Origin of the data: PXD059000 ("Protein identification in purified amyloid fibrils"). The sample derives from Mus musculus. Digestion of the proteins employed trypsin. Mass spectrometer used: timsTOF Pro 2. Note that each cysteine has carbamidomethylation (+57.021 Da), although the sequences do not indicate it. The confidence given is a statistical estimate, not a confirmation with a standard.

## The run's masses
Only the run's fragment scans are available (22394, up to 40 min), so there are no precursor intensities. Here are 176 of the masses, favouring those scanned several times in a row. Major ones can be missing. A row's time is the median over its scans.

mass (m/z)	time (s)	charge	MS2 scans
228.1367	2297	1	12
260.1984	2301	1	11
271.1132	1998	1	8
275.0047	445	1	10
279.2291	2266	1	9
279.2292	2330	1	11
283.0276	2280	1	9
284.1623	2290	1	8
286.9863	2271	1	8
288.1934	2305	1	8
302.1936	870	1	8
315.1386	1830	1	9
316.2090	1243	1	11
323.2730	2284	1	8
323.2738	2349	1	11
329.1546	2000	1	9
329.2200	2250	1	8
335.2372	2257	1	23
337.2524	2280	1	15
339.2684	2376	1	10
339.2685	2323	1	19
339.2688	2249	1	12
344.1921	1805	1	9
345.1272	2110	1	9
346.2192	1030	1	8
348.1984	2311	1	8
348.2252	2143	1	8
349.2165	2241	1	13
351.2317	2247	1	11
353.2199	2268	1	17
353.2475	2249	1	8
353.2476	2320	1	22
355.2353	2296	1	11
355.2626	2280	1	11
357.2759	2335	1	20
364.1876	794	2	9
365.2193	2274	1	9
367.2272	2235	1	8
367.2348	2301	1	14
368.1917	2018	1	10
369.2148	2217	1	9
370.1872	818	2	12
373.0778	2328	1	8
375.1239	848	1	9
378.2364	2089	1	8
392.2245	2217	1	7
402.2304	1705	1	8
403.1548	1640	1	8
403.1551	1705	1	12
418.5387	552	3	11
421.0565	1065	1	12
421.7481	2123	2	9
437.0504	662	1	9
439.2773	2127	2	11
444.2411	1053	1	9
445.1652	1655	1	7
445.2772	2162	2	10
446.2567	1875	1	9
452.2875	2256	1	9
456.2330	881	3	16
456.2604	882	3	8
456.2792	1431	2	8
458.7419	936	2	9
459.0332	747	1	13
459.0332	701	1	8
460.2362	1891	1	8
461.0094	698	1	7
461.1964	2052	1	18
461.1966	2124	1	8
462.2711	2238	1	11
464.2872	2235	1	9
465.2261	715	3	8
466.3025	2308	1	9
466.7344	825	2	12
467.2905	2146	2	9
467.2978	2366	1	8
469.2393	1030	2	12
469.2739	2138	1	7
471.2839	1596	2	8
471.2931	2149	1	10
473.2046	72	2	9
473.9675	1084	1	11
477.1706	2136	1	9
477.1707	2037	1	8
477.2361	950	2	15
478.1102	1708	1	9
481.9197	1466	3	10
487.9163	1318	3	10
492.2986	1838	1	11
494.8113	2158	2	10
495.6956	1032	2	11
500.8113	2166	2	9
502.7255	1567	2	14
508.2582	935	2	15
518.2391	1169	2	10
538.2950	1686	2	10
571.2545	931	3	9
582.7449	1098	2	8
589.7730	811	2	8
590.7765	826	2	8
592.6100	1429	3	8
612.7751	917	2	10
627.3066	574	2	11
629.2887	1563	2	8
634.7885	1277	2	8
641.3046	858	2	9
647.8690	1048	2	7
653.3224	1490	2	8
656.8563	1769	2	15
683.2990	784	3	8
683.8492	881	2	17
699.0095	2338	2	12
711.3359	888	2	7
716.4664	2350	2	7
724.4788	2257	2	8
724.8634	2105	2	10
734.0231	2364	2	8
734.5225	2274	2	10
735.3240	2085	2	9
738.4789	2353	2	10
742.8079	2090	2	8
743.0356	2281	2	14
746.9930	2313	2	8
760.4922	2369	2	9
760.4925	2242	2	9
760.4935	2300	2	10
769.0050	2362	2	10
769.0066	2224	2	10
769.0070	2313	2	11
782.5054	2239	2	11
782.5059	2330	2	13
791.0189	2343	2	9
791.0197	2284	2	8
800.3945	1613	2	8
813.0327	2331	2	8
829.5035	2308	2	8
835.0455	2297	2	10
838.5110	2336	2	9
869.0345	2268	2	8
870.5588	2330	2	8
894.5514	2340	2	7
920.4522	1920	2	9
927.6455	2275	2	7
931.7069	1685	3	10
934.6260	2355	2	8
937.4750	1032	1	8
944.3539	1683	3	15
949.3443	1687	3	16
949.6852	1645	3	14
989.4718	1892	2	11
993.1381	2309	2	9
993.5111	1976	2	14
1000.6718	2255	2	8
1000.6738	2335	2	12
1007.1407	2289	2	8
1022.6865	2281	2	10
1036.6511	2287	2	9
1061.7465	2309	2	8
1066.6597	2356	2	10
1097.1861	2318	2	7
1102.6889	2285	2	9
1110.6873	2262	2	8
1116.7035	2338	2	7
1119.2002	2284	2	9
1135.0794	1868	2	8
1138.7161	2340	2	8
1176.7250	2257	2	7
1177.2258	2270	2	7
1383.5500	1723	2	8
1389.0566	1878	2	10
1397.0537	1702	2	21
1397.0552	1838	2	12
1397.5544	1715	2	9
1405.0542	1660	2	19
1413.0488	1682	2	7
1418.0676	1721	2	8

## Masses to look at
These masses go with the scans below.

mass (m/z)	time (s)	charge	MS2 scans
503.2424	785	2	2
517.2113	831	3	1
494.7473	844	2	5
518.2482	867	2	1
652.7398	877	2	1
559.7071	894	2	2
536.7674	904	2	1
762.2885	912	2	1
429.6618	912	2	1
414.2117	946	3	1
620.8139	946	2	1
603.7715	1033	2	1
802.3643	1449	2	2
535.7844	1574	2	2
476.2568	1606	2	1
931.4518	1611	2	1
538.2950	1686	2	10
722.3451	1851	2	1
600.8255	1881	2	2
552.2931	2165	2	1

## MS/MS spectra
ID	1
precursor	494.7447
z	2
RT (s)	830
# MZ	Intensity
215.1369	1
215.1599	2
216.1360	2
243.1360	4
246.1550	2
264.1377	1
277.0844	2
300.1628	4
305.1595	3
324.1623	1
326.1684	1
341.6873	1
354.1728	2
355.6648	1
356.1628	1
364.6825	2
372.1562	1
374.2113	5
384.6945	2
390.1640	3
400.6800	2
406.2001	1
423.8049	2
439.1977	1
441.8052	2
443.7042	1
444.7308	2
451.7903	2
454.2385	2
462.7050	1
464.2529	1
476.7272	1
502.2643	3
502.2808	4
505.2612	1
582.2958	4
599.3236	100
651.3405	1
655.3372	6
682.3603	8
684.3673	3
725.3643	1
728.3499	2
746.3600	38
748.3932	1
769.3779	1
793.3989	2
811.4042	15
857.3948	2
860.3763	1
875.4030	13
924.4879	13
Ion assignments: 246.1550 y2+ +AR, 374.2113 y3+ +Q, 502.2808 y4+ +Q, 599.3236 y5+ +P, 300.1628 y5++, 746.3600 y6+ +M[Oxidation], 875.4030 y7+ +E, 243.1360 b2+ +IE, 390.1640 b3+ +M[Oxidation], 582.2958 y5-NH3+, 682.3603 y6-CH4SO+, 811.4042 y7-CH4SO+, 857.3948 y7-H2O+, 326.1684 b3-CH4SO+, 372.1562 b3-H2O+, 215.1369 a2+, 277.0844 internal-EM[Oxidation], 354.1728 internal-PQQ
Peptide: IEM[Oxidation]PQQAR [near certain]

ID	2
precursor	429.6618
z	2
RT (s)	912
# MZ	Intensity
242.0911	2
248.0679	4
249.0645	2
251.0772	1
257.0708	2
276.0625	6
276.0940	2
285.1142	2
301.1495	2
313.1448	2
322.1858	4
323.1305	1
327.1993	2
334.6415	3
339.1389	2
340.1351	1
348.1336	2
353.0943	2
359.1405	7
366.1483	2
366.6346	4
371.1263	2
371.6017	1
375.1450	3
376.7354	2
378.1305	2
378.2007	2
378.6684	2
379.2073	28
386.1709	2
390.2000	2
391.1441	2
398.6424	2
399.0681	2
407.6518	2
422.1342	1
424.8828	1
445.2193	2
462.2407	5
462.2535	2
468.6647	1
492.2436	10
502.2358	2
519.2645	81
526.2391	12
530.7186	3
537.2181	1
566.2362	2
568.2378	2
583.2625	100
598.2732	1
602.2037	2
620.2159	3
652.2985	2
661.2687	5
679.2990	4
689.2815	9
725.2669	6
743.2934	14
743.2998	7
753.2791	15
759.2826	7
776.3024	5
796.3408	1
Ion assignments: 322.1858 y2+ +FR, 379.2073 y3+ +G, 526.2391 y4+ +M[Oxidation], 583.2625 y5+ +G, 743.2934 y6+ +C, 276.0625 b2+ +DC, 462.2407 y4-CH4SO+, 519.2645 y5-CH4SO+, 566.2362 y5-NH3+, 679.2990 y6-CH4SO+, 248.0679 a2+
Peptide: DCGM[Oxidation]GFR [near certain]

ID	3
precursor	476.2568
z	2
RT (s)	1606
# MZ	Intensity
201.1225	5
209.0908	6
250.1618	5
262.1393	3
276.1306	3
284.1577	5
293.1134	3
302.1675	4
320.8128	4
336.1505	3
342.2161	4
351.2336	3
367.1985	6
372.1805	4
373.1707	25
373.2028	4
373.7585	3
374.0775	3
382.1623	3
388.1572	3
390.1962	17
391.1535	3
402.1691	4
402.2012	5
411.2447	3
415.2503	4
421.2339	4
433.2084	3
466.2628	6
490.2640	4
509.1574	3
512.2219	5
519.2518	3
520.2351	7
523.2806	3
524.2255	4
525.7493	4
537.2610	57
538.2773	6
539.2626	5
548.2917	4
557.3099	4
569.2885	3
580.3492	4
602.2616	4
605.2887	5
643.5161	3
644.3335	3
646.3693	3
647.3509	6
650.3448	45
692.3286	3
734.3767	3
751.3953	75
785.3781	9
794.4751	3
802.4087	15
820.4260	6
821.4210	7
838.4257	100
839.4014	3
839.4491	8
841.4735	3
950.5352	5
Ion assignments: 262.1393 y2+ +DK, 390.1962 y3+ +Q, 537.2610 y4+ +F, 650.3448 y5+ +L, 751.3953 y6+ +T, 838.4257 y7+ +S, 201.1225 b2+ +LS, 302.1675 b3+ +T, 415.2503 b4+ +L, 372.1805 y3-H2O+, 373.1707 y3-NH3+, 519.2518 y4-H2O+, 520.2351 y4-NH3+, 734.3767 y6-NH3+, 367.1985 y6-H2O++, 820.4260 y7-H2O+, 284.1577 b3-H2O+, 276.1306 internal-FQ, 490.2640 internal-TLFQ
Peptide: LSTLFQDK [near certain]

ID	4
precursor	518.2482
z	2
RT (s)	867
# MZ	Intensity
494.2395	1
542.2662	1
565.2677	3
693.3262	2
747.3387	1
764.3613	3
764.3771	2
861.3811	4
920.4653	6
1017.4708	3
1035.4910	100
Ion assignments: 494.2395 y4+, 565.2677 y5+ +A, 693.3262 y6+ +Q, 764.3613 y7+ +A, 920.4653 y8+ +R, 542.2662 b5+, 861.3811 b8+ +FGD, 747.3387 y7-NH3+, 1035.4910 precursor+
Peptide: DRAQAFGDR [near certain]

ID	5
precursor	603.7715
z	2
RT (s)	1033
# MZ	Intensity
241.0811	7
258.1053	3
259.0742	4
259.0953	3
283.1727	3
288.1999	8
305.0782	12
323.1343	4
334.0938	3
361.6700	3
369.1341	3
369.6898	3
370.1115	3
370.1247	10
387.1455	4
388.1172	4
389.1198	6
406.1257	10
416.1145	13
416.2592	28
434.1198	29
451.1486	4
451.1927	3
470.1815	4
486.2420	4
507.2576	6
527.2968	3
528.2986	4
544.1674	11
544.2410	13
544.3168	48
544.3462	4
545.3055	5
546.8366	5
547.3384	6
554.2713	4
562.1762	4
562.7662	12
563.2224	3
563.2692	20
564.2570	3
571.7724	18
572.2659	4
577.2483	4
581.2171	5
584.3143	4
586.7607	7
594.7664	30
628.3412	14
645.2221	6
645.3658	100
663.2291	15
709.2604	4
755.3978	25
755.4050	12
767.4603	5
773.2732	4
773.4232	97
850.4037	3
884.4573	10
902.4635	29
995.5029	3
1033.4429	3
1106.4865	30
Ion assignments: 288.1999 y2+ +IR, 416.2592 y3+ +Q, 544.3168 y4+ +Q, 645.3658 y5+ +T, 773.4232 y6+ +Q, 902.4635 y7+ +E, 305.0782 b2+ +[Formyl]-M[Oxidation]E, 434.1198 b3+ +E, 562.1762 b4+ +Q, 663.2291 b5+ +T, 628.3412 y5-NH3+, 755.4050 y6-H2O+, 884.4573 y7-H2O+, 241.0811 b2-CH4SO+, 370.1247 b3-CH4SO+, 544.1674 b4-H2O+, 773.2732 b6-H2O+, 406.1257 a3+, 571.7724 precursor-CH4SO++, 594.7664 precursor-H2O++, 258.1053 internal-EQ, 387.1455 internal-EEQ
Peptide: [Formyl]-M[Oxidation]EEQTQQIR [very likely]

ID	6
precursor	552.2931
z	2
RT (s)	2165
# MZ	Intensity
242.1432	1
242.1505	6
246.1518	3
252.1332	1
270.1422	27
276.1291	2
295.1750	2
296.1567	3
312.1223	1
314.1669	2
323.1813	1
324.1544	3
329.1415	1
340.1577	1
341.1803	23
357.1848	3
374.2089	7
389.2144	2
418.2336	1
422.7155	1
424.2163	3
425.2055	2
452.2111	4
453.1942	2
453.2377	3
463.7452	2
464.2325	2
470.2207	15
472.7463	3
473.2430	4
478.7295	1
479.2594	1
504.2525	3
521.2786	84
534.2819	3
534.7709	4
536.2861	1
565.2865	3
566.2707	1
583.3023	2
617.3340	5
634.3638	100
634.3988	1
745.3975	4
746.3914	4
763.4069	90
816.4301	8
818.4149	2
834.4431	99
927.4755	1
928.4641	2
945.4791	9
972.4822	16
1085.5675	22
Ion assignments: 246.1518 y2+ +AR, 374.2089 y3+ +Q, 521.2786 y4+ +F, 634.3638 y5+ +I, 763.4069 y6+ +E, 834.4431 y7+ +A, 270.1422 b2+ +[Formyl]-LQ, 341.1803 b3+ +A, 470.2207 b4+ +E, 583.3023 b5+ +I, 357.1848 y3-NH3+, 504.2525 y4-NH3+, 617.3340 y5-NH3+, 745.3975 y6-H2O+, 746.3914 y6-NH3+, 816.4301 y7-H2O+, 945.4791 y8-NH3+, 472.7463 y8-H2O++, 473.2430 y8-NH3++, 252.1332 b2-H2O+, 324.1544 b3-NH3+, 452.2111 b4-H2O+, 453.1942 b4-NH3+, 565.2865 b5-H2O+, 566.2707 b5-NH3+, 242.1505 a2+, 296.1567 internal-AEI-H2O, 314.1669 internal-AEI, 329.1415 internal-QAE, 389.2144 internal-IFQ
Peptide: [Formyl]-LQAEIFQAR [likely]

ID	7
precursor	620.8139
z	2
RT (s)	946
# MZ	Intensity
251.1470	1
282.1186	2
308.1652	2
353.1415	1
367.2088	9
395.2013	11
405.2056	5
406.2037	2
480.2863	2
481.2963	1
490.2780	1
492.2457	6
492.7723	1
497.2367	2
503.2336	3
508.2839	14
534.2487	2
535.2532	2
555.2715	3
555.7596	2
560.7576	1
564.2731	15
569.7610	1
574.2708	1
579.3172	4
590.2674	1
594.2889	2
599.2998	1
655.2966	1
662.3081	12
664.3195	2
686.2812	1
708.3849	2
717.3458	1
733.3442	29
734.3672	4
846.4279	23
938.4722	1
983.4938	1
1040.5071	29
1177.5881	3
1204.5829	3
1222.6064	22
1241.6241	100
Ion assignments: 405.2056 y3+ +TER, 534.2487 y4+ +E, 662.3081 y5+ +Q, 733.3442 y6+ +A, 846.4279 y7+ +L, 983.4938 y8+ +H, 492.2457 y8++, 1040.5071 y9+ +G, 564.2731 y10++ +S, 395.2013 b4+, 508.2839 b5+ +L, 579.3172 b6+ +A, 555.2715 y10-H2O++, 555.7596 y10-NH3++, 490.2780 b5-H2O+, 367.2088 a4+, 251.1470 internal-HL, 282.1186 internal-SGH
Peptide: LSGHLAQETER [near certain]

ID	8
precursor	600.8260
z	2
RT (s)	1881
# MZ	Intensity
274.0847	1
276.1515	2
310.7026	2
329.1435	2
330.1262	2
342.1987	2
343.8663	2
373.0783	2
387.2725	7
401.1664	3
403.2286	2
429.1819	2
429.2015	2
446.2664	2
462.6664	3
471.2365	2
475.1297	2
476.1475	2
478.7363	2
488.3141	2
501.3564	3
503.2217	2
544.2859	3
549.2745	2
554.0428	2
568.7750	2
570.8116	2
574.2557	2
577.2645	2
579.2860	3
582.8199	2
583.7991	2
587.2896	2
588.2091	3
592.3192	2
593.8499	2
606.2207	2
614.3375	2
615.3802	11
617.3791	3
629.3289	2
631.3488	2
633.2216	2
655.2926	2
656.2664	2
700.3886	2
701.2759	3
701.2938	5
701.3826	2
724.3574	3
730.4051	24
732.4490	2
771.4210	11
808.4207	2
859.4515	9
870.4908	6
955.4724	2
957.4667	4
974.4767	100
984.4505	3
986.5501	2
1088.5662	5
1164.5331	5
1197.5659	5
Ion assignments: 387.2725 y3+ +LVR, 615.3802 y5+ +DI, 730.4051 y6+ +D, 859.4515 y7+ +E, 974.4767 y8+ +D, 544.2859 y9++ +I, 342.1987 b3+ +LID, 471.2365 b4+ +E, 701.2938 b6+ +DD, 957.4667 y8-NH3+, 478.7363 y8-H2O++, 592.3192 precursor-NH3++, 475.1297 internal-DEDD
Peptide: LIDEDDILVR [near certain]

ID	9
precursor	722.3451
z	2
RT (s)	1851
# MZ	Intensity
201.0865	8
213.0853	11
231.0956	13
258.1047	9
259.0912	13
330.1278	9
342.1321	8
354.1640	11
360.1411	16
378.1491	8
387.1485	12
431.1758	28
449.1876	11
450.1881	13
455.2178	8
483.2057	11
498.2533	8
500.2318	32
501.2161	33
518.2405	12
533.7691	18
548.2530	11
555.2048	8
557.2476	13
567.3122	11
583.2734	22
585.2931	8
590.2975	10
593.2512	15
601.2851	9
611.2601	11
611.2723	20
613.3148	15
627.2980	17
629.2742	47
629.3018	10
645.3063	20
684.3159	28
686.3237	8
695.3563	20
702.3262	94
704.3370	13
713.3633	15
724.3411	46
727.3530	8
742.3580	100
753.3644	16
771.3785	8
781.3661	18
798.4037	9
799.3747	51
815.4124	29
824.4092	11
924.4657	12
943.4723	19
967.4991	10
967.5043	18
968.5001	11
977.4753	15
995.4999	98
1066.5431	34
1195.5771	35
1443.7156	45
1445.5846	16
Ion assignments: 378.1491 y3+ +EET, 449.1876 y4+ +A, 548.2530 y5+ +V, 645.3063 y6+ +P, 702.3262 y7+ +G, 815.4124 y8+ +L, 943.4723 y9+ +Q, 501.2161 b4+, 629.2742 b5+ +Q, 742.3580 b6+ +L, 799.3747 b7+ +G, 995.4999 b9+ +PV, 1066.5431 b10+ +A, 1195.5771 b11+ +E, 231.0956 y2-H2O+, 360.1411 y3-H2O+, 431.1758 y4-H2O+, 627.2980 y6-H2O+, 684.3159 y7-H2O+, 354.1640 b3-H2O+, 483.2057 b4-H2O+, 724.3411 b6-H2O+, 781.3661 b7-H2O+, 967.5043 a9+, 201.0865 internal-AE, 258.1047 internal-EQ, 259.0912 internal-EE, 330.1278 internal-AEE, 387.1485 internal-EEQ, 500.2318 internal-LEEQ, 968.5001 a9+ M+1
Peptide: ELEEQLGPVAEET [near certain]

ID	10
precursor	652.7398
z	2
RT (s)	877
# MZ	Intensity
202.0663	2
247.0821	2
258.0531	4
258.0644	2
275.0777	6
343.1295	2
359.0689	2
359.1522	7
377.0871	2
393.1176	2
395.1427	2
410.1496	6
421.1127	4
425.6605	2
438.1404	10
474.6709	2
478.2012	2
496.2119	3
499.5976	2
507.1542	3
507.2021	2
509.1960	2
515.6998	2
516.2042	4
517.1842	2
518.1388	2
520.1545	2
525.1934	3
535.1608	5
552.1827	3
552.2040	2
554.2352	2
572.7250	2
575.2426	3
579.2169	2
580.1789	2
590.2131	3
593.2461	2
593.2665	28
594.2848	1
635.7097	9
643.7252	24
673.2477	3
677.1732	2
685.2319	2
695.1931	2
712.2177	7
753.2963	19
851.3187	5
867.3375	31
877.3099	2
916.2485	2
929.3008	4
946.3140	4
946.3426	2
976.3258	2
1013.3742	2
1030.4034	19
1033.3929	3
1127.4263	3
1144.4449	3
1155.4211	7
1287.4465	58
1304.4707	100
Ion assignments: 359.1522 y3+ +PNE, 496.2119 y4+ +H, 593.2665 y5+ +P, 753.2963 y6+ +C, 867.3375 y7+ +N, 1030.4034 y8+ +Y, 515.6998 y8++, 1144.4449 y9+ +N, 572.7250 y9++, 275.0777 b2+ +CN, 438.1404 b3+ +Y, 552.1827 b4+ +N, 712.2177 b5+ +C, 946.3426 b7+ +PH, 579.2169 b9++ +PN, 478.2012 y4-H2O+, 425.6605 y7-NH3++, 1013.3742 y8-NH3+, 507.2021 y8-NH3++, 1127.4263 y9-NH3+, 258.0531 b2-NH3+, 421.1127 b3-NH3+, 535.1608 b4-NH3+, 695.1931 b5-NH3+, 929.3008 b7-NH3+, 247.0821 a2+, 410.1496 a3+, 643.7252 precursor-H2O++, 1304.4707 precursor+
Peptide: CNYNCPHPNE [near certain]

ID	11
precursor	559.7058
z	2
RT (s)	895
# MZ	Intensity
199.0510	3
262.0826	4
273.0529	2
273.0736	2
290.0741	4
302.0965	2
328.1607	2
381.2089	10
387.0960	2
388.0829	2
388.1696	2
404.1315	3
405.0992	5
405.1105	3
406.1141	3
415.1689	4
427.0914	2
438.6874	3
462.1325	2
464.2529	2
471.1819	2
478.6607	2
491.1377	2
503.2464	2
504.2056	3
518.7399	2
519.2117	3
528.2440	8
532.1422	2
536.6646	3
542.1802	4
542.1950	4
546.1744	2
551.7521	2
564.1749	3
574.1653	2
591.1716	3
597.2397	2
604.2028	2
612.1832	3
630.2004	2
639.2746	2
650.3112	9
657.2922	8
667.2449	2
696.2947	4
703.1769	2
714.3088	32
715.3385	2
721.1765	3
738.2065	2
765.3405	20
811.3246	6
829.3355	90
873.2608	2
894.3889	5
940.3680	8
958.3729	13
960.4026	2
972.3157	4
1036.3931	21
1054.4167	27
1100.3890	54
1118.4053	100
Ion assignments: 381.2089 y3+ +FSK, 528.2440 y4+ +M[Oxidation], 657.2922 y5+ +E, 714.3088 y6+ +G, 829.3355 y7+ +D, 415.1689 y7++, 958.3729 y8+ +E, 405.1105 b3+ +CED, 462.1325 b4+ +G, 591.1716 b5+ +E, 738.2065 b6+ +M[Oxidation], 972.3157 b8+ +FS, 639.2746 y5-H2O+, 650.3112 y6-CH4SO+, 696.2947 y6-H2O+, 765.3405 y7-CH4SO+, 811.3246 y7-H2O+, 940.3680 y8-H2O+, 471.1819 y8-NH3++, 387.0960 b3-H2O+, 262.0826 a2+, 1118.4053 precursor+, 302.0965 internal-EDG
Peptide: CEDGEM[Oxidation]FSK [near certain]

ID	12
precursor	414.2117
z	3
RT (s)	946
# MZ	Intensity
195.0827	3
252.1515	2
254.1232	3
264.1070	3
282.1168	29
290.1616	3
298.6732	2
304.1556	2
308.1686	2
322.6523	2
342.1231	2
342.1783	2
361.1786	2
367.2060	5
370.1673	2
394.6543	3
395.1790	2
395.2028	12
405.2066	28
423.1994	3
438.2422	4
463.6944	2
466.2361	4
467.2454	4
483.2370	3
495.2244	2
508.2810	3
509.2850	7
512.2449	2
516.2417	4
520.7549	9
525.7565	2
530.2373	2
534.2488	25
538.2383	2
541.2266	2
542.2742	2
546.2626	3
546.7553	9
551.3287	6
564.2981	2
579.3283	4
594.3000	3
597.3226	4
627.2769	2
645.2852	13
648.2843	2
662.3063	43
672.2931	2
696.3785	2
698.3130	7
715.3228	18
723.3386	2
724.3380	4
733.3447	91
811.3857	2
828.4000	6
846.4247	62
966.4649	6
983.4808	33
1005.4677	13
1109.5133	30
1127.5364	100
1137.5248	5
The same neutral mass as scan 7, in a different charge state and at about the same time. Recurring here: that scan's b5+, b6+, y3+, y4+, y5+, y6+, y7+ and y8+.
Ion assignments: 304.1556 y2+ +ER, 405.2066 y3+ +T, 534.2488 y4+ +E, 662.3063 y5+ +Q, 733.3447 y6+ +A, 846.4247 y7+ +L, 983.4808 y8+ +H, 520.7549 y9++ +G, 1127.5364 y10+ +S, 395.2028 b4+, 508.2810 b5+ +L, 579.3283 b6+ +A, 290.1616 b6++, 516.2417 y4-H2O+, 645.2852 y5-NH3+, 322.6523 y5-H2O++, 715.3228 y6-H2O+, 828.4000 y7-H2O+, 966.4649 y8-NH3+, 483.2370 y8-H2O++, 512.2449 y9-NH3++, 1109.5133 y10-H2O+, 367.2060 a4+, 551.3287 a6+, 264.1070 internal-SGH-H2O, 282.1168 internal-SGH, 308.1686 internal-GHL
Peptide: LSGHLAQETER [near certain]

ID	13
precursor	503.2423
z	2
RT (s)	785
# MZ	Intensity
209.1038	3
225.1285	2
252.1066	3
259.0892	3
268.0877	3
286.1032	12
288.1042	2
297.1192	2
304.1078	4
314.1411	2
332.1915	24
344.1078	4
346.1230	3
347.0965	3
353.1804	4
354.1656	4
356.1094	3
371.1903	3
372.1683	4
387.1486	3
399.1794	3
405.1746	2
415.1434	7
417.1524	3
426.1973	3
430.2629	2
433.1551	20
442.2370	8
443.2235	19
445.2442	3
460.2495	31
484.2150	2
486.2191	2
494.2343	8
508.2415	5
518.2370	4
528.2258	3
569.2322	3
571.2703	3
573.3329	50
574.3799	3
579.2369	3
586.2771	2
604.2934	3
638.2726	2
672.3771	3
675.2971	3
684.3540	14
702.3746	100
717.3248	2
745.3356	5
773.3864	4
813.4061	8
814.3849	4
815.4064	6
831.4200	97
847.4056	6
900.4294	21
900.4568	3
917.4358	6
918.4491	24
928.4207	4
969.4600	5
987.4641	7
Ion assignments: 332.1915 y3+ +ANK, 460.2495 y4+ +Q, 573.3329 y5+ +L, 702.3746 y6+ +E, 831.4200 y7+ +E, 918.4491 y8+ +S, 433.1551 b4+, 745.3356 b7+ +LQA, 442.2370 y4-H2O+, 443.2235 y4-NH3+, 813.4061 y7-H2O+, 814.3849 y7-NH3+, 286.1032 b3-H2O+, 415.1434 b4-H2O+, 528.2258 b5-H2O+, 494.2343 precursor-H2O++, 259.0892 internal-EE, 346.1230 internal-SEE, 353.1804 internal-ELQ-H2O, 371.1903 internal-ELQ
Peptide: SSEELQANK [near certain]

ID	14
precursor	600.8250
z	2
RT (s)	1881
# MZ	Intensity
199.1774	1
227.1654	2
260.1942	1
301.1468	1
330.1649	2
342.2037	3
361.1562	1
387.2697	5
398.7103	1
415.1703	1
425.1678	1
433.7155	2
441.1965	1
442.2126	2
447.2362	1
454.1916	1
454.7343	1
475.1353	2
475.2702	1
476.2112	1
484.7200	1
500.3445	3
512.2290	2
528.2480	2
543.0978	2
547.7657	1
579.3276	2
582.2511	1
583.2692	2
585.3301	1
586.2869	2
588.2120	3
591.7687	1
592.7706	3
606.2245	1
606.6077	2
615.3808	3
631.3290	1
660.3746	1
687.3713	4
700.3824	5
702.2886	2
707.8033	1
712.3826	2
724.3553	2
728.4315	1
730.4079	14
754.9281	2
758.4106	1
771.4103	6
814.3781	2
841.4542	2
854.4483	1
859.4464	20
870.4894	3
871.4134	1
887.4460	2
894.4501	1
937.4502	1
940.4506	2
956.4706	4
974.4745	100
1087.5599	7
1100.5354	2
Same precursor as scan 8 and at about the same time. Shared peaks include that scan's b3+, y3+, y5+, y6+, y7+ and y8+.
Ion assignments: 387.2697 y3+ +LVR, 615.3808 y5+ +DI, 730.4079 y6+ +D, 859.4464 y7+ +E, 974.4745 y8+ +D, 1087.5599 y9+ +I, 342.2037 b3+ +LID, 814.3781 b7+, 956.4706 y8-H2O+, 199.1774 a2+
Peptide: LIDEDDILVR [near certain]

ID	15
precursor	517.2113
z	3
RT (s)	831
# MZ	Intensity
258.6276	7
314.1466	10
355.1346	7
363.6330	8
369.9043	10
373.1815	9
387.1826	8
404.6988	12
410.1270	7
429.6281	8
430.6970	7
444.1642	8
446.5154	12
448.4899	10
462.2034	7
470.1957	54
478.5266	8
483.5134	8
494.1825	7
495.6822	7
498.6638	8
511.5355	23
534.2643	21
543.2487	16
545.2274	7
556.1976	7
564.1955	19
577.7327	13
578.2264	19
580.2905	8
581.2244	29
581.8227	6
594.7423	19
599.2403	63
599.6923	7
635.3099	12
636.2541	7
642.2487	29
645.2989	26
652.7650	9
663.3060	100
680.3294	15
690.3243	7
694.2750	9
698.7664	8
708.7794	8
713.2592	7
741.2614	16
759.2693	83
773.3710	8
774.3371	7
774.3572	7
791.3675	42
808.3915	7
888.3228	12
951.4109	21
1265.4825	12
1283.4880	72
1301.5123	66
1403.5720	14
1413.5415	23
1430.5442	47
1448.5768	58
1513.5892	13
Ion assignments: 470.1957 y4+, 599.2403 y5+ +E, 759.2693 y6+ +C, 444.1642 y7++ +Q, 1301.5123 y10+ +REE, 1448.5768 y11+ +F, 534.2643 b4+, 663.3060 b5+ +E, 791.3675 b6+ +Q, 581.2244 y5-H2O+, 741.2614 y6-H2O+, 1283.4880 y10-H2O+, 642.2487 y10-H2O++, 258.6276 b4-H2O++, 645.2989 b5-H2O+, 774.3371 b6-NH3+, 387.1826 b6-H2O++, 636.2541 b10-NH3++, 635.3099 a5+, 511.5355 precursor-NH3+++, 543.2487 internal-REEQ
Peptide: TFREEQCEAHNE [near certain]

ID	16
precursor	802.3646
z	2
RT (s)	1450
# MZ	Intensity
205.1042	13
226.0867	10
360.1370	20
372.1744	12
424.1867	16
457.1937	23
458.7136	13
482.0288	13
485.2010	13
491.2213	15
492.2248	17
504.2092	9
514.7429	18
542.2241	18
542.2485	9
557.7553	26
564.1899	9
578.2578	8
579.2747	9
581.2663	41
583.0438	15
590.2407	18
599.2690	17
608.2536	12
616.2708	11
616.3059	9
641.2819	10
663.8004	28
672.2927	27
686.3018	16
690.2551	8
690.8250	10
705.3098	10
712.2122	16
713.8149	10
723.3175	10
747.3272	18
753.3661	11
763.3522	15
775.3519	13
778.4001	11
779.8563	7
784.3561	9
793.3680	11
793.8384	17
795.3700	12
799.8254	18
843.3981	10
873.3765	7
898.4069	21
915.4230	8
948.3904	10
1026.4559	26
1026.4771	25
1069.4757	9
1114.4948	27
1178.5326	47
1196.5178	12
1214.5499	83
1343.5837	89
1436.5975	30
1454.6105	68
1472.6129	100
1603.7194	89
Ion assignments: 578.2578 y5+, 763.3522 y7+ +GQ, 581.2663 b5+, 898.4069 b8+ +M[Oxidation]LG, 1026.4771 b9+ +Q, 1214.5499 b11+ +ST, 1343.5837 b12+ +E, 672.2927 b12++, 1472.6129 b13+ +E, 372.1744 y3-H2O+, 226.0867 b2-H2O+, 1196.5178 b11-H2O+, 599.2690 b11-NH3++, 1454.6105 b13-H2O+, 793.3680 precursor-H2O++, 793.8384 precursor-NH3++, 1603.7194 precursor+, 360.1370 internal-TEE
Peptide: NEVHTM[Oxidation]LGQSTEEI [near certain]

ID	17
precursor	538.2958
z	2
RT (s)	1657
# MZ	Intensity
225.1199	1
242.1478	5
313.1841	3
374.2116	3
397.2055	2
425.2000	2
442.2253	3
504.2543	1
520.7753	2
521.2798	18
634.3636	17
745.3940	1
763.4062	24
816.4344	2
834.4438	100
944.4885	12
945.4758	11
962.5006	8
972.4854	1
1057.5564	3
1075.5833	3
Ion assignments: 374.2116 y3+ +QAR, 521.2798 y4+ +F, 634.3636 y5+ +I, 763.4062 y6+ +E, 834.4438 y7+ +A, 962.5006 y8+ +Q, 242.1478 b2+ +LQ, 313.1841 b3+ +A, 442.2253 b4+ +E, 504.2543 y4-NH3+, 745.3940 y6-H2O+, 816.4344 y7-H2O+, 944.4885 y8-H2O+, 945.4758 y8-NH3+, 225.1199 b2-NH3+, 425.2000 b4-NH3+, 1075.5833 precursor+
Peptide: LQAEIFQAR [near certain]

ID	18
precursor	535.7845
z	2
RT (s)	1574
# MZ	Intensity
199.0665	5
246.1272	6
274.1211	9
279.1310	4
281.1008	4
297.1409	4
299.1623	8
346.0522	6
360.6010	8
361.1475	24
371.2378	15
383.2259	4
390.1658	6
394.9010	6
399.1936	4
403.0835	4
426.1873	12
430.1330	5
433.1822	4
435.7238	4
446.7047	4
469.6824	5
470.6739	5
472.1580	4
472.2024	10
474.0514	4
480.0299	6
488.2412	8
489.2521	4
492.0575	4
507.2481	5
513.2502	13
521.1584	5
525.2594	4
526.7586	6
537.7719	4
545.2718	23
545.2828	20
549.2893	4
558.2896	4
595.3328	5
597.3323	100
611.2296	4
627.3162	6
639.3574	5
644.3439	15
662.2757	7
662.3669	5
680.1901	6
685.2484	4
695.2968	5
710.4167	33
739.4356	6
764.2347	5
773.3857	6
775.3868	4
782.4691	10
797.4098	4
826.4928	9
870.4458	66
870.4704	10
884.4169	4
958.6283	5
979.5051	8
Ion assignments: 371.2378 y3+ +PVR, 597.3323 y5+ +PE, 710.4167 y6+ +I, 870.4458 y7+ +C, 435.7238 y7++
Peptide: TVCIPEPVR [very likely]

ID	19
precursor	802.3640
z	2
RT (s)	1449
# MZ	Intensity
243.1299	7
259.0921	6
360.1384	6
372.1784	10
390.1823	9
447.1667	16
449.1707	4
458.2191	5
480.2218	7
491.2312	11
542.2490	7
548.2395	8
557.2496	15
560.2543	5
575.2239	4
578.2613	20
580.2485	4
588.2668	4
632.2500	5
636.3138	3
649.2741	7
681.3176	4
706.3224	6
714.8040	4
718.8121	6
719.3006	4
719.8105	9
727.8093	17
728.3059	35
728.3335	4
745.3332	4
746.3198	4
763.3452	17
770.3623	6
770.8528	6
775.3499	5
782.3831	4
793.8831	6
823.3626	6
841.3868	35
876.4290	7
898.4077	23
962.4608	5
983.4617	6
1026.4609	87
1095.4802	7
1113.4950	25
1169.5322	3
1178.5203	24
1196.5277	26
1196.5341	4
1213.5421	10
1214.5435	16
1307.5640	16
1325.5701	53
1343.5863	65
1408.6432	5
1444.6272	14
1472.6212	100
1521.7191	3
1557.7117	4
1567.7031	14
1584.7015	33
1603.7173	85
Same precursor as scan 16 and at about the same time. The peaks in common include scan 16's b8+, b9+, b11+, b12+, b13+, y5+ and y7+.
Ion assignments: 390.1823 y3+ +EEI, 491.2312 y4+ +T, 578.2613 y5+ +S, 706.3224 y6+ +Q, 763.3452 y7+ +G, 876.4290 y8+ +L, 745.3332 y13++, 480.2218 b4+, 728.3059 b6+ +TM[Oxidation], 841.3868 b7+ +L, 898.4077 b8+ +G, 1026.4609 b9+ +Q, 1113.4950 b10+ +S, 557.2496 b10++, 1214.5435 b11+ +T, 1343.5863 b12+ +E, 1472.6212 b13+ +E, 243.1299 y2-H2O+, 372.1784 y3-H2O+, 560.2543 y5-H2O+, 746.3198 y7-NH3+, 823.3626 b7-H2O+, 962.4608 b9-CH4SO+, 1095.4802 b10-H2O+, 548.2395 b10-H2O++, 1196.5341 b11-H2O+, 1325.5701 b12-H2O+, 727.8093 b13-H2O++, 1444.6272 a13+, 770.3623 precursor-CH4SO++, 1603.7173 precursor+, 259.0921 internal-EE, 360.1384 internal-TEE
Peptide: NEVHTM[Oxidation]LGQSTEEI [near certain]

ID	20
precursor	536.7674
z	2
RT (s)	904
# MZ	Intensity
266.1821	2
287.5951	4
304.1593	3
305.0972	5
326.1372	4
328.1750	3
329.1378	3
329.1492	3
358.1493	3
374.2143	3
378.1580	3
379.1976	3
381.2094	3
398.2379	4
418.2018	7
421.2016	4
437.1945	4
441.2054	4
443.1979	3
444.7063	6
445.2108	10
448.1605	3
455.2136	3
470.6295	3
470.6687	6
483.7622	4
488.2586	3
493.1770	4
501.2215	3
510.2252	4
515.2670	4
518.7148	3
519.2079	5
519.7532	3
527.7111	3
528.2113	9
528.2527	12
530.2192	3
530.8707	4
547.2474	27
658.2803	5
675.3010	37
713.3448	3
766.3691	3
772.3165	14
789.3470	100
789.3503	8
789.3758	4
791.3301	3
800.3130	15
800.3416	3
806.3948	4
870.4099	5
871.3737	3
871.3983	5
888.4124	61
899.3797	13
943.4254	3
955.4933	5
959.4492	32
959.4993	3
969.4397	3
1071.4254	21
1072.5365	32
Ion assignments: 304.1593 y2+ +ER, 418.2018 y3+ +N, 547.2474 y4+ +E, 675.3010 y5+ +Q, 789.3470 y6+ +N, 888.4124 y7+ +V, 444.7063 y7++, 959.4492 y8+ +A, 398.2379 b4+, 530.2192 y4-NH3+, 658.2803 y5-NH3+, 329.1492 y5-H2O++, 772.3165 y6-NH3+, 870.4099 y7-H2O+, 266.1821 b3-H2O+, 381.2094 b4-NH3+, 528.2527 precursor-NH3++, 1072.5365 precursor+
Peptide: LAVNQENER [near certain]

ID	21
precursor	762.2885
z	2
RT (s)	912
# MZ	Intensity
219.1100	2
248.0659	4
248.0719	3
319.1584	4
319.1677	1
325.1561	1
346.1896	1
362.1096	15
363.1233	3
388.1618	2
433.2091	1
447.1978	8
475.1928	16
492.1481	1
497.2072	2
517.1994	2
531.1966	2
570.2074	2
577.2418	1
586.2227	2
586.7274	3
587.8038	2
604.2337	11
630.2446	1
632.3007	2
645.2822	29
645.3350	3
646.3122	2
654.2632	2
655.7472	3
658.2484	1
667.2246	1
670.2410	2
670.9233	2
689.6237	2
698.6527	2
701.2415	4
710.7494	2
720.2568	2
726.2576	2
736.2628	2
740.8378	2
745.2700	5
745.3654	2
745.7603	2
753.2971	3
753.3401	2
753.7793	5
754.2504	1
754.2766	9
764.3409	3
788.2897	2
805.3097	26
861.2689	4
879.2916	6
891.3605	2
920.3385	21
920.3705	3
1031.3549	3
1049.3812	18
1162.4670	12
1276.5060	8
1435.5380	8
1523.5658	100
Ion assignments: 319.1584 y3+ +N[Deamidated]GK, 433.2091 y4+ +N, 645.2822 y6+ +PD, 805.3097 y7+ +C, 920.3385 y8+ +D, 1049.3812 y9+ +E, 1162.4670 y10+ +I, 1276.5060 y11+ +N, 248.0719 b2+ +SC, 362.1096 b3+ +N, 475.1928 b4+ +I, 604.2337 b5+ +E, 879.2916 b7+ +DC, 531.1966 y5-NH3+, 788.2897 y7-NH3+, 1031.3549 y9-H2O+, 630.2446 y11-NH3++, 586.2227 b5-H2O+, 447.1978 a4+, 753.2971 precursor-H2O++, 753.7793 precursor-NH3++, 1523.5658 precursor+, 388.1618 internal-CNI, 754.2766 precursor-NH3++ M+1
Peptide: SCNIEDCPDNN[Deamidated]GK [very likely]

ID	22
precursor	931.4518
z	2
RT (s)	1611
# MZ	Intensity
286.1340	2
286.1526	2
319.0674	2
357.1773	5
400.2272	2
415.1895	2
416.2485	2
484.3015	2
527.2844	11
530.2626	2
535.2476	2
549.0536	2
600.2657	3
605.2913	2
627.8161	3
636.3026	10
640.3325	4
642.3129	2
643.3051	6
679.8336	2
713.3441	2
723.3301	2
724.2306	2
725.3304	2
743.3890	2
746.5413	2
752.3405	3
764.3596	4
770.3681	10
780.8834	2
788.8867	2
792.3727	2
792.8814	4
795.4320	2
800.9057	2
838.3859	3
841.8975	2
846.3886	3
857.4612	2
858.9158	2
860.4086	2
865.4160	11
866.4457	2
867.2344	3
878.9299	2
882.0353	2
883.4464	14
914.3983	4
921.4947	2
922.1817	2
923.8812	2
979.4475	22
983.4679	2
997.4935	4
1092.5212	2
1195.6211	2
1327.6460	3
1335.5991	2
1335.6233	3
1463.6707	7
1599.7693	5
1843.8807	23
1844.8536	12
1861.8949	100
Ion assignments: 535.2476 y4+, 636.3026 y5+ +T, 764.3596 y6+ +Q, 865.4160 y7+ +T, 979.4475 y8+ +N, 1092.5212 y9+ +I, 1335.6233 y11+ +DQ, 1463.6707 y12+ +Q, 788.8867 y13++ +L, 846.3886 y14++ +D, 527.2844 b5+, 642.3129 b6+ +D, 770.3681 b7+ +Q, 883.4464 b8+ +I, 997.4935 b9+ +N, 1327.6460 b12+ +TQT, 723.3301 y12-H2O++, 1861.8949 precursor+, 357.1773 internal-DLQ
Peptide: AVDLQDQINTQTQEMK [near certain]

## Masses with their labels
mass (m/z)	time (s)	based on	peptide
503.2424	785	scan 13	SSEELQANK
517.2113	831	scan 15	TFREEQCEAHNE
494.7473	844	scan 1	IEM[Oxidation]PQQAR
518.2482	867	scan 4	DRAQAFGDR
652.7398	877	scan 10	CNYNCPHPNE
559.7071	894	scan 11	CEDGEM[Oxidation]FSK
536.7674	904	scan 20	LAVNQENER
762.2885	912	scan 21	SCNIEDCPDNN[Deamidated]GK
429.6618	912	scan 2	DCGM[Oxidation]GFR
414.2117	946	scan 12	LSGHLAQETER
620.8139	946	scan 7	LSGHLAQETER
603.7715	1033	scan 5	[Formyl]-M[Oxidation]EEQTQQIR
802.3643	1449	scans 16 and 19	NEVHTM[Oxidation]LGQSTEEI
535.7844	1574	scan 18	TVCIPEPVR
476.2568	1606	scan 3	LSTLFQDK
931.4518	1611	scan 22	AVDLQDQINTQTQEMK
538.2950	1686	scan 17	LQAEIFQAR
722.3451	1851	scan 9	ELEEQLGPVAEET
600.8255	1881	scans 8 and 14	LIDEDDILVR
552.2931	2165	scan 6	[Formyl]-LQAEIFQAR (uncertain)